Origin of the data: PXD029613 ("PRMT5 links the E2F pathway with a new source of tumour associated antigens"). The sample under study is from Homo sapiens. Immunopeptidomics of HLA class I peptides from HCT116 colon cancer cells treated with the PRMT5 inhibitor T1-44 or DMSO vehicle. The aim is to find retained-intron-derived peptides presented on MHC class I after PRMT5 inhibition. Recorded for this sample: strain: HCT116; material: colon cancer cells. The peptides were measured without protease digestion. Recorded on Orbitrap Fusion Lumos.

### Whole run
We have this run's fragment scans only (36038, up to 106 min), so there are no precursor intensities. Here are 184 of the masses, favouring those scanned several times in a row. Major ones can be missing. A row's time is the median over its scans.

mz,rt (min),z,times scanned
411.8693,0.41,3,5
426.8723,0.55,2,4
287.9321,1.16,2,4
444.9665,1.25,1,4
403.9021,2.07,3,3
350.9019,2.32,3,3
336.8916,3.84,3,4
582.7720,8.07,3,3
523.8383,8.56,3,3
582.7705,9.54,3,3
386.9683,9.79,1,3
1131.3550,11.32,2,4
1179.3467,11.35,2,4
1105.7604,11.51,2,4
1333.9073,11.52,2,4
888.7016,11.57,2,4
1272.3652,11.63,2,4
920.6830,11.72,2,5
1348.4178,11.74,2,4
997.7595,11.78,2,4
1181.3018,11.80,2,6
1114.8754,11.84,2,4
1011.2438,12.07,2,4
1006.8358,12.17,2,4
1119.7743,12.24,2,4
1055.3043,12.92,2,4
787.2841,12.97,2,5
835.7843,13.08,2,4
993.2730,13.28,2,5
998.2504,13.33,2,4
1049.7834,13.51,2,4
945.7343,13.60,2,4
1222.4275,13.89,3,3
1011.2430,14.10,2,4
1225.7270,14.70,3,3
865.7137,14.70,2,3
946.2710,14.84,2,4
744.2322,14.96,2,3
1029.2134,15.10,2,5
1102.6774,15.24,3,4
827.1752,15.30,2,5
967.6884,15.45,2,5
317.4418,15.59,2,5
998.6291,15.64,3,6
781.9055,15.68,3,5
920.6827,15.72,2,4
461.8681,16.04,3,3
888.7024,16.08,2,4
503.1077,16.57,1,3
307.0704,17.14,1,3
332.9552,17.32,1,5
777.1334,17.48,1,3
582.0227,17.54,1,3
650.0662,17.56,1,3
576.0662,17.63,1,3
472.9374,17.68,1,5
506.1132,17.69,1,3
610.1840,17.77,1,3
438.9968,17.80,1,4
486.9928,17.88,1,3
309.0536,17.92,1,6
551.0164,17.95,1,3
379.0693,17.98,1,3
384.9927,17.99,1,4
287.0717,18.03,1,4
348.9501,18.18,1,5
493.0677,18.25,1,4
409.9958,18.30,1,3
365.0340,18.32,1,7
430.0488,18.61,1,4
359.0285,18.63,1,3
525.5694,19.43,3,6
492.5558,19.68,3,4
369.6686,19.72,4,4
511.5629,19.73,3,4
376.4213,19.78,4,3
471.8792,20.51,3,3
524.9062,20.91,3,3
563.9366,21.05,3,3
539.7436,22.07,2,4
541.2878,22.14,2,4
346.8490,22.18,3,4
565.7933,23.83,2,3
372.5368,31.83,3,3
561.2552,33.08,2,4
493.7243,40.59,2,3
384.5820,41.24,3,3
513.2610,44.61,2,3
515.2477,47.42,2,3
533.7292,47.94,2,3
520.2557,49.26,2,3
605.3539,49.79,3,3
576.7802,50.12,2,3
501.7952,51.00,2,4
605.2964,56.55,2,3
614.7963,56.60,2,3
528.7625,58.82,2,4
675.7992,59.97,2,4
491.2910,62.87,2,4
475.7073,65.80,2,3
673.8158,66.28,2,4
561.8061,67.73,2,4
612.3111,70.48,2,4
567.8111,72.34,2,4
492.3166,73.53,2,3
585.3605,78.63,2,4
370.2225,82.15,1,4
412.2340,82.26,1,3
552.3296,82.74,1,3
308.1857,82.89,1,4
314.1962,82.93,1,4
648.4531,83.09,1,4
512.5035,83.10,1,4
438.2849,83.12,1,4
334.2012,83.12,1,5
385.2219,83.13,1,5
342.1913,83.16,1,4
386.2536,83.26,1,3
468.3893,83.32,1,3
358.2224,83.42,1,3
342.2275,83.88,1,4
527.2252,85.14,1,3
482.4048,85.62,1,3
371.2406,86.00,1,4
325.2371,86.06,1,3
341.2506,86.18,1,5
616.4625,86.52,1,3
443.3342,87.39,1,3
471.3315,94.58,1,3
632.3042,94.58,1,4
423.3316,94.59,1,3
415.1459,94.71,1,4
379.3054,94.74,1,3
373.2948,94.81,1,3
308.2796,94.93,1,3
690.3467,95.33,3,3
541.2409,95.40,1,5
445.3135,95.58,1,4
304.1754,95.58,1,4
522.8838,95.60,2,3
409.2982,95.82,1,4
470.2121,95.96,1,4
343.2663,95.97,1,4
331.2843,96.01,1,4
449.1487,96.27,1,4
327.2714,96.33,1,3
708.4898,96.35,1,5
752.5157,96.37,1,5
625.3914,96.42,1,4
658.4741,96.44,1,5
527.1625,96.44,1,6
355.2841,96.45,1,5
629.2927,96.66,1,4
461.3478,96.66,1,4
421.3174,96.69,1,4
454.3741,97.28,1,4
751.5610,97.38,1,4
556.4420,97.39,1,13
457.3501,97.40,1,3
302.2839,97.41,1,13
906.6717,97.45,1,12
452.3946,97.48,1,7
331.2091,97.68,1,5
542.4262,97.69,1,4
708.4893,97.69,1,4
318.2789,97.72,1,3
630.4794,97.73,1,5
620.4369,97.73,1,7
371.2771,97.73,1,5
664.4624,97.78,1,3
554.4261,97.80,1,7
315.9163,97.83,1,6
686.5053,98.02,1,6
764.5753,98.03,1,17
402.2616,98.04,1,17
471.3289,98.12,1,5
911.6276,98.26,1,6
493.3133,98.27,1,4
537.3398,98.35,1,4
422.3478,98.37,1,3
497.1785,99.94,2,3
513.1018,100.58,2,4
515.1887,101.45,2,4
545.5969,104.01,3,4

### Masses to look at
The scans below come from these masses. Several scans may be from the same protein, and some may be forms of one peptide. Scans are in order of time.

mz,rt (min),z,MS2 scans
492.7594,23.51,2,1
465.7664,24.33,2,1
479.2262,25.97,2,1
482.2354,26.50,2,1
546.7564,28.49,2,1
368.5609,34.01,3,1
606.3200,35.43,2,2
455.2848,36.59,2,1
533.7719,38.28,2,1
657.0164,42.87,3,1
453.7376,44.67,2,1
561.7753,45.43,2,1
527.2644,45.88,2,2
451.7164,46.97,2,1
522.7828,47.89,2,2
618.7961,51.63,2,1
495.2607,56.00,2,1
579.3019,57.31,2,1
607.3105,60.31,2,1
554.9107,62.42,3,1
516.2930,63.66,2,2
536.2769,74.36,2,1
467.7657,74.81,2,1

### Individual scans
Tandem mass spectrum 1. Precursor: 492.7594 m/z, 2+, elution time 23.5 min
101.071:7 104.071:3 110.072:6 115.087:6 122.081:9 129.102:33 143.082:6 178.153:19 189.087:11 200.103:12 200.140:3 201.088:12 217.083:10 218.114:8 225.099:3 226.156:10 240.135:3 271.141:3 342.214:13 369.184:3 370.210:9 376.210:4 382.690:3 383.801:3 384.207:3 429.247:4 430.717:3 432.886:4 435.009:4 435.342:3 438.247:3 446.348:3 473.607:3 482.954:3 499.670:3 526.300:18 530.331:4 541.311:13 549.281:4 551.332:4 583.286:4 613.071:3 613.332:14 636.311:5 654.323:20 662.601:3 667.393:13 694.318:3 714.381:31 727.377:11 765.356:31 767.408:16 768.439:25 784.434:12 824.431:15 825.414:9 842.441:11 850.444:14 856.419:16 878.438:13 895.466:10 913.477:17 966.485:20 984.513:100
Top hit: SETHKAIQA
Probability: 0.99
From: Poly(U)-binding-splicing factor PUF60 (PUF60, Q9UHX1)
Peak labels:
101.071: imm(Q)
110.072: imm(H)
189.087: a2
200.103: y2-H2O
201.088: y2-NH3
217.083: b2
218.114: y2
376.210: y7-NH3^2
384.207: b7^2
438.247: internal-THKA
530.331: y5
583.286: b5
636.311: b6-H2O
654.323: b6
667.393: y6
767.408: b7
768.439: y7
878.438: b8-NH3
895.466: b8
984.513: precursor

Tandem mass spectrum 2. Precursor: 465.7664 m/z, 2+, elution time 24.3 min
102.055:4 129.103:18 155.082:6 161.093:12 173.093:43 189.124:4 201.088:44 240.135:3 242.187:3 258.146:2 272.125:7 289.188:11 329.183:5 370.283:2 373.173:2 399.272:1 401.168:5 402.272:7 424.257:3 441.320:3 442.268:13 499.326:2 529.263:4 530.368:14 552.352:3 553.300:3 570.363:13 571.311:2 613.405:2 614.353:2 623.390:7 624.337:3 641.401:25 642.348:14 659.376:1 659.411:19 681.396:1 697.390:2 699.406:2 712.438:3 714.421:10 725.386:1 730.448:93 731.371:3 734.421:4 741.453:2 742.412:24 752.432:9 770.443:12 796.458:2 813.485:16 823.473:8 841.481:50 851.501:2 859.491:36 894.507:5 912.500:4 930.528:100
Top hit: AEAEKIKAA
Probability: 0.99
From: Large ribosomal subunit protein bL12m (MRPL12, P52815)
Peak labels:
102.055: imm(E)
161.093: y2
173.093: a2
201.088: b2
240.135: internal-EK-H2O
242.187: internal-KI
258.146: internal-EK
272.125: b3
289.188: y3
329.183: internal-AEK
370.283: internal-KIK
373.173: a4
401.168: b4
402.272: y4
441.320: internal-KIKA
442.268: internal-AEKI
499.326: internal-EKIK
529.263: b5
530.368: y5
614.353: a6
624.337: b6-H2O
641.401: y6-H2O
642.348: b6
659.411: y6
712.438: y7-H2O
730.448: y7
752.432: b7-H2O
770.443: b7
813.485: a8
823.473: b8-H2O
841.481: b8
859.491: y8
930.528: precursor

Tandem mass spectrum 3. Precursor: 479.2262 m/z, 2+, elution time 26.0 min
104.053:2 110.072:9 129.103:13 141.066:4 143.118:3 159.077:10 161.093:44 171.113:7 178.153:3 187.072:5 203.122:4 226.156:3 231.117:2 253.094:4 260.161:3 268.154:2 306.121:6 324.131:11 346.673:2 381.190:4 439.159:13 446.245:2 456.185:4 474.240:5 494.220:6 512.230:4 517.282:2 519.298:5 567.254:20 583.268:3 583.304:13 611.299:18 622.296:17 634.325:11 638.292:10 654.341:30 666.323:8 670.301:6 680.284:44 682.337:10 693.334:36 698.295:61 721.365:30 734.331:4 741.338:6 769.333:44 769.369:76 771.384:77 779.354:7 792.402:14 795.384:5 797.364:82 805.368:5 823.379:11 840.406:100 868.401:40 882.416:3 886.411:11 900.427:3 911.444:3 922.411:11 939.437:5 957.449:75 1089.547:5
Top hit: GEHDKMVAA
Probability: 0.99
From: SH3KBP1-binding protein 1 (SHKBP1, Q8TBC3)
Peak labels:
104.053: imm(M)
110.072: imm(H)
143.118: internal-VA-CO
159.077: a2
161.093: y2
171.113: internal-VA
187.072: b2
203.122: internal-MV-CO
231.117: internal-MV
253.094: internal-HD
260.161: y3
306.121: b3-H2O
324.131: b3
381.190: internal-HDK
439.159: b4
474.240: internal-DKMV
512.230: internal-HDKM
519.298: y5
567.254: b5
634.325: y6
670.301: a6
680.284: b6-H2O
698.295: b6
769.369: a7
771.384: y7
779.354: b7-H2O
797.364: b7
840.406: a8
868.401: b8
882.416: y8-H2O
900.427: y8
957.449: precursor

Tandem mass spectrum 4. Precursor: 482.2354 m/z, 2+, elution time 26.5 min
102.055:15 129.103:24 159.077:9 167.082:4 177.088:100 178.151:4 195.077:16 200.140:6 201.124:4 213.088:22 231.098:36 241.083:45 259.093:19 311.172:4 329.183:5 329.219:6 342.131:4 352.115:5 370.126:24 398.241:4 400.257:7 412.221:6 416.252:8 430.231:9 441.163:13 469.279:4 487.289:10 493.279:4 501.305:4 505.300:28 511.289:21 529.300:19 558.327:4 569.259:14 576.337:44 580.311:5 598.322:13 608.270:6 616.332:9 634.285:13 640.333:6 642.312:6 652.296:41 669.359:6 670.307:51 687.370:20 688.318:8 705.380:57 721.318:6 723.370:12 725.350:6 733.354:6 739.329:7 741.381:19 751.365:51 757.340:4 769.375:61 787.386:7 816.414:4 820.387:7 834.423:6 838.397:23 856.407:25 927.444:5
Top hit: EEEAKTVSA
Probability: 0.99
From: NudC domain-containing protein 3 (NUDCD3, Q8IVD9)
Peak labels:
102.055: a1
159.077: y2-H2O
177.088: y2
200.140: internal-AK
201.124: internal-TV
231.098: a2
241.083: b2-H2O
259.093: b2
311.172: internal-EAK-H2O
329.183: internal-EAK
329.219: internal-KTV
370.126: b3-H2O
400.257: internal-AKTV
416.252: internal-KTVS
430.231: internal-EAKT
441.163: b4-H2O
487.289: y5-H2O
505.300: y5
558.327: y6-H2O
569.259: b5-H2O
576.337: y6
670.307: b6-H2O
687.370: y7-H2O
688.318: b6
705.380: y7
769.375: b7-H2O
787.386: b7
816.414: y8-H2O
834.423: y8
856.407: b8-H2O

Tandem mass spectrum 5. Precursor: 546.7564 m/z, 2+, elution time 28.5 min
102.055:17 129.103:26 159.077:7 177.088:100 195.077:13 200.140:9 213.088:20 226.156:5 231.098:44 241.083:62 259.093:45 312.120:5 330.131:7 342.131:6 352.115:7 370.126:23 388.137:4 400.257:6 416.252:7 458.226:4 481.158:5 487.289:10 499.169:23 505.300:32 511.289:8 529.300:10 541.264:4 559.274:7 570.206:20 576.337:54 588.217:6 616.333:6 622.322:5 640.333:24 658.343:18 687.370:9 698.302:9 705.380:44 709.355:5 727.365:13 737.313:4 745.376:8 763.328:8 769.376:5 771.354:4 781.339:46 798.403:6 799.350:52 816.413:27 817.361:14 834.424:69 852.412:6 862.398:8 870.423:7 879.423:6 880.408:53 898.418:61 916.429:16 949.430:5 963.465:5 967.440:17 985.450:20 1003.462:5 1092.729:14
Compared with scan 4, this peptide measures about 129.04 Da heavier. Shared peaks include that scan's b2, y2, y5, y6, y7 and y8. Shifted by that mass: that scan's b6 to 817.361 (b7 here), b7 to 916.429 (b8 here).
Top hit: EEEEAKTVSA
Probability: 0.99
From: NudC domain-containing protein 3 (NUDCD3, Q8IVD9)
Peak labels:
102.055: a1
159.077: y2-H2O
177.088: y2
200.140: internal-AK
231.098: a2
241.083: b2-H2O
259.093: b2
312.120: internal-EEA-H2O
330.131: internal-EEA
370.126: b3-H2O
388.137: b3
400.257: internal-AKTV
416.252: internal-KTVS
458.226: internal-EEAK
487.289: y5-H2O
499.169: b4-H2O
505.300: y5
570.206: b5-H2O
576.337: y6
588.217: b5
687.370: y7-H2O
698.302: b6-H2O
705.380: y7
799.350: b7-H2O
816.413: y8-H2O
817.361: b7
834.424: y8
898.418: b8-H2O
916.429: b8
963.465: y9
985.450: b9-H2O
1003.462: b9

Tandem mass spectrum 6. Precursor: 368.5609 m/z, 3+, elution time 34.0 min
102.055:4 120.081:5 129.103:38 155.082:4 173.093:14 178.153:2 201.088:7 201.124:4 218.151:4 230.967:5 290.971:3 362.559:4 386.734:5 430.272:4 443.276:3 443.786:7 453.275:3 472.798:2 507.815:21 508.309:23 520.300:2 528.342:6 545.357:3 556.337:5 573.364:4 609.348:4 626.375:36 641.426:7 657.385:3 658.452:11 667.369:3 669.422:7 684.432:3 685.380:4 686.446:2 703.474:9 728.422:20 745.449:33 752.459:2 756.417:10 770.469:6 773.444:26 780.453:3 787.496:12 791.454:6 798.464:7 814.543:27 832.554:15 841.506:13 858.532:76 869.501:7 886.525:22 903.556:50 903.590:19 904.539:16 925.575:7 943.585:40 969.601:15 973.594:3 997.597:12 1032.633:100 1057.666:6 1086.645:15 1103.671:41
Top hit: AEIRRFIKA
Probability: 0.99
From: Chromodomain-helicase-DNA-binding protein 2 (CHD2, O14647)
Peak labels:
102.055: imm(E)
120.081: imm(F)
173.093: a2
201.088: b2
201.124: y2-NH3
218.151: y2
362.559: precursor-H2O^3
443.786: y7-NH3^2
507.815: b8^2
508.309: y8-NH3^2
545.357: internal-RFIK
573.364: internal-IRRF
609.348: b5-NH3
626.375: b5
745.449: a6
756.417: b6-NH3
773.444: b6
858.532: a7
869.501: b7-NH3
886.525: b7
903.590: y7
997.597: b8-NH3
1032.633: y8
1103.671: precursor

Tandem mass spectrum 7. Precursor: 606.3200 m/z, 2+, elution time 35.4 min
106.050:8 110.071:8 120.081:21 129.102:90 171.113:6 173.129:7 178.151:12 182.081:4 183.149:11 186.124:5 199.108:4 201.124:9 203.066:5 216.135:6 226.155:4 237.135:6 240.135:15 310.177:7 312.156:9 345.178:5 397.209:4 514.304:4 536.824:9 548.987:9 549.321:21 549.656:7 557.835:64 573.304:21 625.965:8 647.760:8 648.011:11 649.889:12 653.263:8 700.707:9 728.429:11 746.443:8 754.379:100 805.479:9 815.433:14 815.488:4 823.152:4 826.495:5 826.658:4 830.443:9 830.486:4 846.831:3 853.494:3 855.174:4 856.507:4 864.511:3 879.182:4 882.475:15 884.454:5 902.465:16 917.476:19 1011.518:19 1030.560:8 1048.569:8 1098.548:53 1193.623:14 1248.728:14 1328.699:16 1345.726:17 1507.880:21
Top hit: LSEKPPYSKY
Probability: 0.99
From: Pleckstrin homology-like domain family B member 2 (PHLDB2, Q86SQ0)
Peak labels:
173.129: a2
182.081: y1
201.124: b2
310.177: y2
312.156: b3-H2O
345.178: internal-SEK
397.209: y3
573.304: internal-PPYSK
754.379: y6
815.433: b7
882.475: y7
884.454: b8-H2O
902.465: b8
1011.518: y8
1030.560: b9
1098.548: y9

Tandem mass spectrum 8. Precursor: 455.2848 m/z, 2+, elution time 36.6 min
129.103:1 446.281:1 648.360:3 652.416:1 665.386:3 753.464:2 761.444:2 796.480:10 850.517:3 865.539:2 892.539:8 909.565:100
Top hit: RTGPPRLL
Probability: 0.90
From: Arf-GAP with Rho-GAP domain, ANK repeat and PH domain-containing protein 1 (ARAP1, Q96P48)
Peak labels:
446.281: precursor-H2O^2
648.360: b6-NH3
652.416: y6
665.386: b6
753.464: y7
761.444: b7-NH3
909.565: precursor

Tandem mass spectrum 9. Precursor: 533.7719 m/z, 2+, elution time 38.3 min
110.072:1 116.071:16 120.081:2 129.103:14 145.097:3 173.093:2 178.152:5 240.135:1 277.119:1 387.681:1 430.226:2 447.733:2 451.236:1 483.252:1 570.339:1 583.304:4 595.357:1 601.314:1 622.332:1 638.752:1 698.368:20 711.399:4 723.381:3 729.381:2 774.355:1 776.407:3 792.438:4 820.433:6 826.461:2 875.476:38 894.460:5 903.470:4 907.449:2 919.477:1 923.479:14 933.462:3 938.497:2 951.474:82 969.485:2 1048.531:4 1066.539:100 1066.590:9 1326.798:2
Top hit: [-17.0265]-QEKPRTPMP
Probability: 0.99
From: Nuclear distribution protein nudE homolog 1 (NDE1, Q9NXR1)
Peak labels:
116.071: y1
583.304: y5-H2O
601.314: y5
622.332: b5
698.368: y6
723.381: b6
792.438: a7
820.433: b7
826.461: y7
923.479: a8
933.462: b8-H2O
951.474: b8
1066.539: precursor

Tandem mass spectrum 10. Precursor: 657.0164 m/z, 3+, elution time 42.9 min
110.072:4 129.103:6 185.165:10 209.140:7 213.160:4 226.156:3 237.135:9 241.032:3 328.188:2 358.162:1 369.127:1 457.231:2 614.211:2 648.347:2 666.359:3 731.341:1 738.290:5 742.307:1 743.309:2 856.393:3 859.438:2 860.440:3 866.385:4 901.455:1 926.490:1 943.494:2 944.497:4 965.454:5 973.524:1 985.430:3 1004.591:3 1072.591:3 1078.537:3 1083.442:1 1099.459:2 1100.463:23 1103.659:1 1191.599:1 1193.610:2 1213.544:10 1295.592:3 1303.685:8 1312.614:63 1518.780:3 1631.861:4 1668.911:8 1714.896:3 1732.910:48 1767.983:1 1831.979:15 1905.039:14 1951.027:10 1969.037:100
Top hit: HVTLSQPKIVKWDRDM[+15.9949]
Probability: 0.90
Also possible: HVTLSQPKIVKW[+15.9949]DRDM (0.10)
Localization is not certain.
From: Beta-2-microglobulin (B2M, P61769)
Peak labels (best match):
110.072: imm(H)
209.140: a2
237.135: b2
648.347: b6-H2O
666.359: b6
738.290: y5
866.385: y6
901.455: y7-CH4SO
965.454: y7
1004.591: b9
1078.537: y8
1103.659: b10
1303.685: y10
1518.780: y12
1631.861: y13
1668.911: y14-CH4SO
1714.896: y14-H2O
1732.910: y14
1767.983: y15-CH4SO
1831.979: y15
1969.037: precursor

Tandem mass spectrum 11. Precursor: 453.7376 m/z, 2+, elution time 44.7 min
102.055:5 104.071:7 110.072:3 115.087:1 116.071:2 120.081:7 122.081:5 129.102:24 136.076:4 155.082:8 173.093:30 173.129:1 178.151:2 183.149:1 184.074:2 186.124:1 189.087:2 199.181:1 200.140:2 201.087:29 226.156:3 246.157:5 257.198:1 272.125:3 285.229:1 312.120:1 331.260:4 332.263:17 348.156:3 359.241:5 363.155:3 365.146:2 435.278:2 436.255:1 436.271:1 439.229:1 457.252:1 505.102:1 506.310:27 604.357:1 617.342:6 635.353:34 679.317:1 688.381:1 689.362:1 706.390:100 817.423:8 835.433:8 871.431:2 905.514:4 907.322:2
Top hit: AEAEFIRA
Probability: 0.99
From: Intraflagellar transport protein 172 homolog (IFT172, Q9UG01)
Peak labels:
102.055: imm(E)
120.081: imm(F)
173.093: a2
201.087: b2
246.157: y2
272.125: b3
348.156: internal-AEF
359.241: y3
506.310: y4
617.342: y5-H2O
635.353: y5
688.381: y6-H2O
689.362: y6-NH3
706.390: y6
817.423: b7
835.433: y7

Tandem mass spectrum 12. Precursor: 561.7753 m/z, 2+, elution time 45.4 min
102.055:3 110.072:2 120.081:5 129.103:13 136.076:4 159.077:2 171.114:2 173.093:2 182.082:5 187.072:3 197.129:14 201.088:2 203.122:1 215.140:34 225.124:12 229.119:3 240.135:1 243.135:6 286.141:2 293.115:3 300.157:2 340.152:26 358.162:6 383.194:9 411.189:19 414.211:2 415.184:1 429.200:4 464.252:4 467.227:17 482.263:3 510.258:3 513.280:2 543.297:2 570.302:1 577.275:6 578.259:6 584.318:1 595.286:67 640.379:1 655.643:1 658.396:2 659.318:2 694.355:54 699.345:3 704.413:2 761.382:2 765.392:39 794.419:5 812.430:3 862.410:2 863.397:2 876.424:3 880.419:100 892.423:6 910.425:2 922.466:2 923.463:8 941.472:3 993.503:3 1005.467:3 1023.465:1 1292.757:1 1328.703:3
Top hit: ELDAVQREY
Probability: 0.99
From: Kinetochore protein NDC80 homolog (NDC80, O14777)
Peak labels:
102.055: a1
136.076: imm(Y)
159.077: internal-DA-CO
171.114: internal-AV
182.082: y1
187.072: internal-DA
215.140: a2
225.124: b2-H2O
229.119: internal-LD
243.135: b2
286.141: internal-DAV
293.115: y2-H2O
300.157: internal-LDA
340.152: b3-H2O
358.162: b3
411.189: b4-H2O
414.211: internal-QRE
429.200: b4
467.227: y3
510.258: b5-H2O
513.280: internal-VQRE
577.275: y4-H2O
578.259: y4-NH3
595.286: y4
694.355: y5
765.392: y6
794.419: b7-H2O
812.430: b7
862.410: y7-H2O
863.397: y7-NH3
880.419: y7
923.463: b8-H2O
941.472: b8
993.503: y8

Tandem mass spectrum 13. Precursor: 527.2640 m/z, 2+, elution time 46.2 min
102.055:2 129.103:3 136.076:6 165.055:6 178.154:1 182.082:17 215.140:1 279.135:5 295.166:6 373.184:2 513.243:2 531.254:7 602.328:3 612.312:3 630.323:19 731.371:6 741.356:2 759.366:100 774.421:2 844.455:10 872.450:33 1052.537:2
Top hit: RTDGTVEIY
Probability: 0.99
From: U3 small nucleolar RNA-associated protein 4 homolog (UTP4, Q969X6)
Peak labels:
102.055: imm(E)
136.076: imm(Y)
182.082: y1
295.166: y2
373.184: b3
513.243: b5-H2O
531.254: b5
602.328: a6
612.312: b6-H2O
630.323: b6
731.371: a7
741.356: b7-H2O
759.366: b7
844.455: a8
872.450: b8

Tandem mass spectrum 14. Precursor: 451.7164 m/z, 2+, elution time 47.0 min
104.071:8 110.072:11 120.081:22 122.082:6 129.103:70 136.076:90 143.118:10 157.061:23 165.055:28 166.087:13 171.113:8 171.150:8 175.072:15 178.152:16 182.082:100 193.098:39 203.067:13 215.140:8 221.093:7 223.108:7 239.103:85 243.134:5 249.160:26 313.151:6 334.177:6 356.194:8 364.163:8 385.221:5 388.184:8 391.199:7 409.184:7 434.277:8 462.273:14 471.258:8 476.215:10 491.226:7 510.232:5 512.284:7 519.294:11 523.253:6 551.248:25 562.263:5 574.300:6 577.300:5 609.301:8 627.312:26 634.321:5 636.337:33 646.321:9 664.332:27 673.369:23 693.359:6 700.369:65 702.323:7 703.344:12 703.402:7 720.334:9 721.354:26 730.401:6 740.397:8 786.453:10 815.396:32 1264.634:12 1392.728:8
Top hit: SDKYGLGY
Probability: 0.99
From: Serine/threonine-protein kinase PLK1 (PLK1, P53350)
Peak labels:
136.076: imm(Y)
143.118: internal-GL-CO
171.113: internal-GL
175.072: a2
182.082: y1
203.067: b2
221.093: y2-H2O
239.103: y2
313.151: b3-H2O
334.177: y3-H2O
391.199: y4-H2O
462.273: internal-KYGL
476.215: b4-H2O
523.253: a5
551.248: b5
636.337: a6
646.321: b6-H2O
664.332: b6
693.359: a7
700.369: y6
703.344: b7-H2O
721.354: b7
815.396: y7

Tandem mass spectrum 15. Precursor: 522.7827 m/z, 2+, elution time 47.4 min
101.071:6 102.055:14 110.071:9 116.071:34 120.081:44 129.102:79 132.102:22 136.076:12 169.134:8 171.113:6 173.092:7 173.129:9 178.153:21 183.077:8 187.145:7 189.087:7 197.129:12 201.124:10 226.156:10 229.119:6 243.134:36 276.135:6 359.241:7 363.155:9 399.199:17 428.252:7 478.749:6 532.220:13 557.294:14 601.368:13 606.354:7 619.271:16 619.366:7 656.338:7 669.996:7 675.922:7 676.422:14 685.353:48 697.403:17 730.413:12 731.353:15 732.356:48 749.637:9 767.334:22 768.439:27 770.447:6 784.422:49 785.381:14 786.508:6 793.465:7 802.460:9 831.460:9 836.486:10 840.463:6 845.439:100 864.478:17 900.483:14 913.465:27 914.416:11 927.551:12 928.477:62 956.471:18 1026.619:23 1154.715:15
Top hit: KAEVEQVEL
Probability: 0.99
From: RNA-binding protein 28 (RBM28, Q9NW13)
Peak labels:
101.071: imm(Q)
102.055: imm(E)
132.102: y1
243.134: y2-H2O
428.252: b4
557.294: b5
685.353: b6
784.422: b7
913.465: b8

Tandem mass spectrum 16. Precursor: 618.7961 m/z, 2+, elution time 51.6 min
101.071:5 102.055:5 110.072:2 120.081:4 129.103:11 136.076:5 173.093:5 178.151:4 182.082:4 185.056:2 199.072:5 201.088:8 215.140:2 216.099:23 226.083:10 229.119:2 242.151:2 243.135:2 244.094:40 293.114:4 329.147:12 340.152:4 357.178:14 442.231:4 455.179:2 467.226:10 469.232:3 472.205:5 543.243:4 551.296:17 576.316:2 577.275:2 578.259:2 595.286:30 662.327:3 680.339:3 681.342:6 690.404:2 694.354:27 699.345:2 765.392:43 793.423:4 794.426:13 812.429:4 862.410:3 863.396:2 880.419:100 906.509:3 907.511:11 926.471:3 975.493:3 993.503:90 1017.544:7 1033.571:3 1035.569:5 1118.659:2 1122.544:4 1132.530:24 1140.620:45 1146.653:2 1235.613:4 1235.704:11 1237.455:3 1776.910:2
Against scan 12, this peptide measures about 114.04 Da heavier. Shared peaks include scan 12's y1, y3, y4, y5, y6, y7 and y8. Shifted by that mass: that scan's b2 to 357.178 (b3 here), b3 to 472.205 (b4 here), b4 to 543.243 (b5 here), b7 to 926.471 (b8 here).
Top hit: NELDAVQREY
Probability: 0.99
From: Kinetochore protein NDC80 homolog (NDC80, O14777)
Peak labels:
101.071: imm(Q)
102.055: imm(E)
136.076: imm(Y)
182.082: y1
215.140: internal-EL-CO
216.099: a2
226.083: b2-H2O
229.119: internal-LD
243.135: internal-EL
244.094: b2
293.114: y2-H2O
340.152: b3-NH3
357.178: b3
455.179: b4-NH3
467.226: y3
472.205: b4
543.243: b5
577.275: y4-H2O
578.259: y4-NH3
595.286: y4
694.354: y5
765.392: y6
862.410: y7-H2O
863.396: y7-NH3
880.419: y7
926.471: b8
975.493: y8-H2O
993.503: y8
1122.544: y9
Probable co-eluting peptide: AEQLLEPHVQA (2+, m/z 617.82): b2 201.088, b3 329.147, b4 442.231, y5 551.296, y6 680.339, y7 793.423, y8 906.509, b9 1017.544

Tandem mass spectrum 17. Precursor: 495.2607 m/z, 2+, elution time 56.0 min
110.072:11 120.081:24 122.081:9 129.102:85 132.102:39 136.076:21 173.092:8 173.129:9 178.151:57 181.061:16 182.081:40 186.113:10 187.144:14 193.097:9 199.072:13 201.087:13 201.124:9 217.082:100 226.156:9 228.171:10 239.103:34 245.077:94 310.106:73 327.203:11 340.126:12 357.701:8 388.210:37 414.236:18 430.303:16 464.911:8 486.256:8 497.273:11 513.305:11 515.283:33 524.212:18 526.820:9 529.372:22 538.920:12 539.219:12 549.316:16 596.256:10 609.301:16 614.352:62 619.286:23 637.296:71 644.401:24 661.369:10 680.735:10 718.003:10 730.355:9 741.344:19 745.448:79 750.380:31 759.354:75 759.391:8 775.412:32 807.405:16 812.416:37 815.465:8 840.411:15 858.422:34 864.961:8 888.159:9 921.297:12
Top hit: DETDVKAVL
Probability: 0.99
From: Serine/threonine-protein kinase ATR (ATR, Q13535)
Peak labels:
132.102: y1
217.082: a2
245.077: b2
414.236: internal-DVKA
430.303: y4
486.256: precursor-H2O^2
529.372: y5
644.401: y6
741.344: b7-H2O
745.448: y7
759.354: b7
840.411: b8-H2O
858.422: b8

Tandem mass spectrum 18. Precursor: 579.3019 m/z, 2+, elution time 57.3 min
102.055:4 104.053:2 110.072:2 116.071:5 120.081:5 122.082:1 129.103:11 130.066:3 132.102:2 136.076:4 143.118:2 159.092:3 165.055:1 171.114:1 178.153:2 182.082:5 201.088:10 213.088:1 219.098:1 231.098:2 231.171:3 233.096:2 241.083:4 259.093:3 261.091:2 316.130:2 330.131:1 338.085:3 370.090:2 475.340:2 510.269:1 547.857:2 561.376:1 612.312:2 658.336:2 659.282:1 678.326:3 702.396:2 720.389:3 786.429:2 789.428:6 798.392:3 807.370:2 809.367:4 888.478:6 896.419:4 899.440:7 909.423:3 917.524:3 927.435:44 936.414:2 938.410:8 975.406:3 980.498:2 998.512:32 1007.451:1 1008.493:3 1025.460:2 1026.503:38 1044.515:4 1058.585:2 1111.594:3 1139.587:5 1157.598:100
Top hit: [-17.0265]-QEKSRWEVL
Probability: 0.99
From: RAB6-interacting golgin (GORAB, Q5T7V8)
Peak labels:
102.055: imm(E)
132.102: y1
159.092: imm(W)
213.088: a2
231.171: y2
241.083: b2
612.312: b5
702.396: y5
789.428: y6
798.392: b6
899.440: a7
909.423: b7-H2O
917.524: y7
927.435: b7
998.512: a8
1008.493: b8-H2O
1026.503: b8
1157.598: precursor

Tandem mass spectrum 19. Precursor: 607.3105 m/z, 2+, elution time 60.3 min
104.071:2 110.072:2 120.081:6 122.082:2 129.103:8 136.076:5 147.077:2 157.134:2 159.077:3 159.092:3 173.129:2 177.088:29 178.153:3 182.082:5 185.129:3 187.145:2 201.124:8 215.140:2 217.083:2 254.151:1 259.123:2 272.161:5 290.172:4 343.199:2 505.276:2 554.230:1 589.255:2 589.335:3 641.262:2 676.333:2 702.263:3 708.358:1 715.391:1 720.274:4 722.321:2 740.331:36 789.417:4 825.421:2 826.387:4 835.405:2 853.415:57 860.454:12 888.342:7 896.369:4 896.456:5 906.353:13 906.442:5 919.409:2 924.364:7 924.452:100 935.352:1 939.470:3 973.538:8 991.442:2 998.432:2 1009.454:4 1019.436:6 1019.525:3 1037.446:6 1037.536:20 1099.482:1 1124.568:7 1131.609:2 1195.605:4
Top hit: KM[+15.9949]YDSVLALSA
Probability: 0.99
From: Claudin-7 (CLDN7, O95471)
Peak labels:
136.076: imm(Y)
157.134: internal-LA-CO
159.077: y2-H2O
173.129: internal-LS-CO
177.088: y2
185.129: internal-LA
201.124: internal-LS
272.161: y3-H2O
290.172: y3
343.199: y4-H2O
554.230: b4
641.262: b5
676.333: b6-CH4SO
722.321: b6-H2O
740.331: b6
789.417: b7-CH4SO
825.421: a7
835.405: b7-H2O
853.415: b7
860.454: b8-CH4SO
896.456: a8
906.442: b8-H2O
924.452: b8
973.538: b9-CH4SO
1019.525: b9-H2O
1037.536: b9
1124.568: b10

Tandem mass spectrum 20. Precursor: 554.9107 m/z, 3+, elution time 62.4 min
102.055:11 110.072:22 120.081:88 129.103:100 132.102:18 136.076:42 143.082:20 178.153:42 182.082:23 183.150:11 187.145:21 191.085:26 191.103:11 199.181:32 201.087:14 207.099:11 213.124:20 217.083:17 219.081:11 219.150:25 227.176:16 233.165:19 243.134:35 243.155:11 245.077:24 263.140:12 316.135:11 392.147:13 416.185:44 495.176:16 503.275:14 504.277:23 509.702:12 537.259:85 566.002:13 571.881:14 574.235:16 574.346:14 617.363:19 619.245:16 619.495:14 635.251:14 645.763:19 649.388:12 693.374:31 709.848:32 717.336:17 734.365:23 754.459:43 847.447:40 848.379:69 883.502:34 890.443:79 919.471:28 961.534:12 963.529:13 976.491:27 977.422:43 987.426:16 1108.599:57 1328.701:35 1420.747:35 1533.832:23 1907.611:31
Top hit: no confident match

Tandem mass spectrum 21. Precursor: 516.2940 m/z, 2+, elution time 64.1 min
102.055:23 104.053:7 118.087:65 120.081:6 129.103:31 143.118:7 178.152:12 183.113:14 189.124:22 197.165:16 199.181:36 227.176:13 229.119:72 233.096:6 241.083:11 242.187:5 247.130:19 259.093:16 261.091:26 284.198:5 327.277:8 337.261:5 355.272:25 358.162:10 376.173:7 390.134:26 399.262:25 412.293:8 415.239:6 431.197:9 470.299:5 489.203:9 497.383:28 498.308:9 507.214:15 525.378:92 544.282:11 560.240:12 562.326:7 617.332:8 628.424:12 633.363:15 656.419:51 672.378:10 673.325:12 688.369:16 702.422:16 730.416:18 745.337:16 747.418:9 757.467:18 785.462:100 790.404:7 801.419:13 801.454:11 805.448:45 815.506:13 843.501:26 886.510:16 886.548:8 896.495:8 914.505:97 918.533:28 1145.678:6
Top hit: KIIGIMEEV
Probability: 0.99
From: DNA mismatch repair protein Msh6 (MSH6, P52701)
Peak labels:
102.055: imm(E)
104.053: imm(M)
118.087: y1
229.119: y2-H2O
233.096: internal-ME-CO
241.083: internal-EE-H2O
242.187: b2
247.130: y2
259.093: internal-EE
261.091: internal-ME
284.198: internal-IIG
327.277: a3
337.261: b3-H2O
355.272: b3
358.162: y3-H2O
376.173: y3
390.134: internal-MEE
412.293: b4
415.239: internal-IGIM
431.197: internal-GIME
489.203: y4-H2O
497.383: a5
507.214: y4
525.378: b5
628.424: a6
656.419: b6
757.467: a7
785.462: b7
790.404: y7
886.510: a8
896.495: b8-H2O
914.505: b8
Probable co-eluting peptide: ILDKYPLAV (2+, m/z 516.31): y2 189.124, b2 227.176, y4 399.262, b4 470.299, y5 562.326, b5 633.363, b6 730.416, y7 805.448, b7 843.501, y8 918.533

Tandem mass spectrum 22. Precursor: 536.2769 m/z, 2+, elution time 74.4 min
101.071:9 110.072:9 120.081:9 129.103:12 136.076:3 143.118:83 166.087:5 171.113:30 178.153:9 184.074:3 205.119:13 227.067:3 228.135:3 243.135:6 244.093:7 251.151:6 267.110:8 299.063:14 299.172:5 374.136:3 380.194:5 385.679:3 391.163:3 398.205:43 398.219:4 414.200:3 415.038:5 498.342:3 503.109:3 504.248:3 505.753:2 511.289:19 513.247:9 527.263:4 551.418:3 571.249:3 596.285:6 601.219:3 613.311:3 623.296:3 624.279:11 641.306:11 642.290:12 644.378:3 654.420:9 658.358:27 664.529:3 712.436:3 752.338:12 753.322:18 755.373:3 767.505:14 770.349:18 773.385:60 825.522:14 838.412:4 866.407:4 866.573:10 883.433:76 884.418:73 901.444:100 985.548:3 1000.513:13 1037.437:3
Top hit: AVQDFLHEI
Probability: 0.99
From: Serine/threonine-protein kinase ATR (ATR, Q13535)
Peak labels:
101.071: imm(Q)
110.072: imm(H)
120.081: imm(F)
143.118: a2
171.113: b2
228.135: internal-VQ
243.135: y2-H2O
244.093: internal-QD
251.151: internal-LH
267.110: internal-HE
299.172: b3
380.194: y3-H2O
391.163: internal-QDF
398.205: y3
398.219: internal-FLH
414.200: b4
504.248: internal-QDFL
511.289: y4
513.247: internal-DFLH
527.263: internal-FLHE
658.358: y5
755.373: y6-H2O
773.385: y6
883.433: y7-H2O
884.418: y7-NH3
901.444: y7
1000.513: y8

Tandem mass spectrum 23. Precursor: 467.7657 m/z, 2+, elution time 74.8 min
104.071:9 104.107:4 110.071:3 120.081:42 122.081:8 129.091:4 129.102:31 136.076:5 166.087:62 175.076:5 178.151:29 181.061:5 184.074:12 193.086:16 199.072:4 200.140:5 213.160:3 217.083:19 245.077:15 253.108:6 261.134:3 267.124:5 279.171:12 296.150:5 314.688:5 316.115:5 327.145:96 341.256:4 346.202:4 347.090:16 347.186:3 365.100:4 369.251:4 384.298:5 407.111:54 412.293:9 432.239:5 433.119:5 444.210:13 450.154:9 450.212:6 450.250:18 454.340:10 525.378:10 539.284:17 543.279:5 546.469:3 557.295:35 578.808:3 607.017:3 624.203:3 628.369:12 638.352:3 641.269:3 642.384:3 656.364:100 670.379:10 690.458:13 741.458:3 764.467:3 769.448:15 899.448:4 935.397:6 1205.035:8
Top hit: DEAKLVIF
Probability: 0.99
From: Ubiquitin carboxyl-terminal hydrolase 13 (USP13, Q92995)
Peak labels:
120.081: imm(F)
166.087: y1
200.140: internal-AK
213.160: internal-LV
217.083: a2
245.077: b2
279.171: y2
316.115: b3
341.256: internal-KLV
412.293: internal-AKLV
444.210: b4
454.340: internal-KLVI
539.284: b5-H2O
557.295: b5
628.369: a6
638.352: b6-H2O
656.364: b6
690.458: y6
741.458: a7
769.448: b7

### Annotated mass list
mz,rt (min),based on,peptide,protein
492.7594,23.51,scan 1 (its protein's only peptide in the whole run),SETHKAIQA,PUF60 (rests on one peptide)
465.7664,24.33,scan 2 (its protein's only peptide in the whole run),AEAEKIKAA,MRPL12 (rests on one peptide)
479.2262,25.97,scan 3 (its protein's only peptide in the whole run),GEHDKMVAA,SHKBP1 (rests on one peptide)
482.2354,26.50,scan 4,EEEAKTVSA,NUDCD3
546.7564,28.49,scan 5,EEEEAKTVSA,NUDCD3
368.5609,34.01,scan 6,AEIRRFIKA,CHD2
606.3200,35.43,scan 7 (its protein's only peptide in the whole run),LSEKPPYSKY,PHLDB2 (rests on one peptide)
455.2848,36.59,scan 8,RTGPPRLL,ARAP1
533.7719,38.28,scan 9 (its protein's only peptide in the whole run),[-17.0265]-QEKPRTPMP,NDE1 (rests on one peptide)
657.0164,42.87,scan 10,HVTLSQPKIVKWDRDM[+15.9949] (site uncertain),B2M
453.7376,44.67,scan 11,AEAEFIRA,IFT172
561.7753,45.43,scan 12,ELDAVQREY,NDC80
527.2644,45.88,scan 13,RTDGTVEIY,UTP4
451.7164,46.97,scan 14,SDKYGLGY,PLK1
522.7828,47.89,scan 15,KAEVEQVEL,RBM28
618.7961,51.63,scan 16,NELDAVQREY,NDC80
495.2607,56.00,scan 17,DETDVKAVL,ATR
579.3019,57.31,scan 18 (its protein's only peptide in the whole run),[-17.0265]-QEKSRWEVL,GORAB (rests on one peptide)
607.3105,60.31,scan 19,KM[+15.9949]YDSVLALSA,CLDN7
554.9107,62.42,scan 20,unknown,-
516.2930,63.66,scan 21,KIIGIMEEV,MSH6
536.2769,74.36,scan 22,AVQDFLHEI,ATR
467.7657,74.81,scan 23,DEAKLVIF,USP13

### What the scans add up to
- Scans 4 and 5: 2 peptides of NudC domain-containing protein 3 (NUDCD3, Q8IVD9). These scans cover residues 92-101 of its 361 residues.
- Scans 12 and 16: 2 peptides of Kinetochore protein NDC80 homolog (NDC80, O14777). These scans cover residues 555-564 of its 642 residues.
- Scans 17 and 22: 2 peptides of Serine/threonine-protein kinase ATR (ATR, Q13535). These scans cover residues 798-806 and 1244-1252 of its 2644 residues.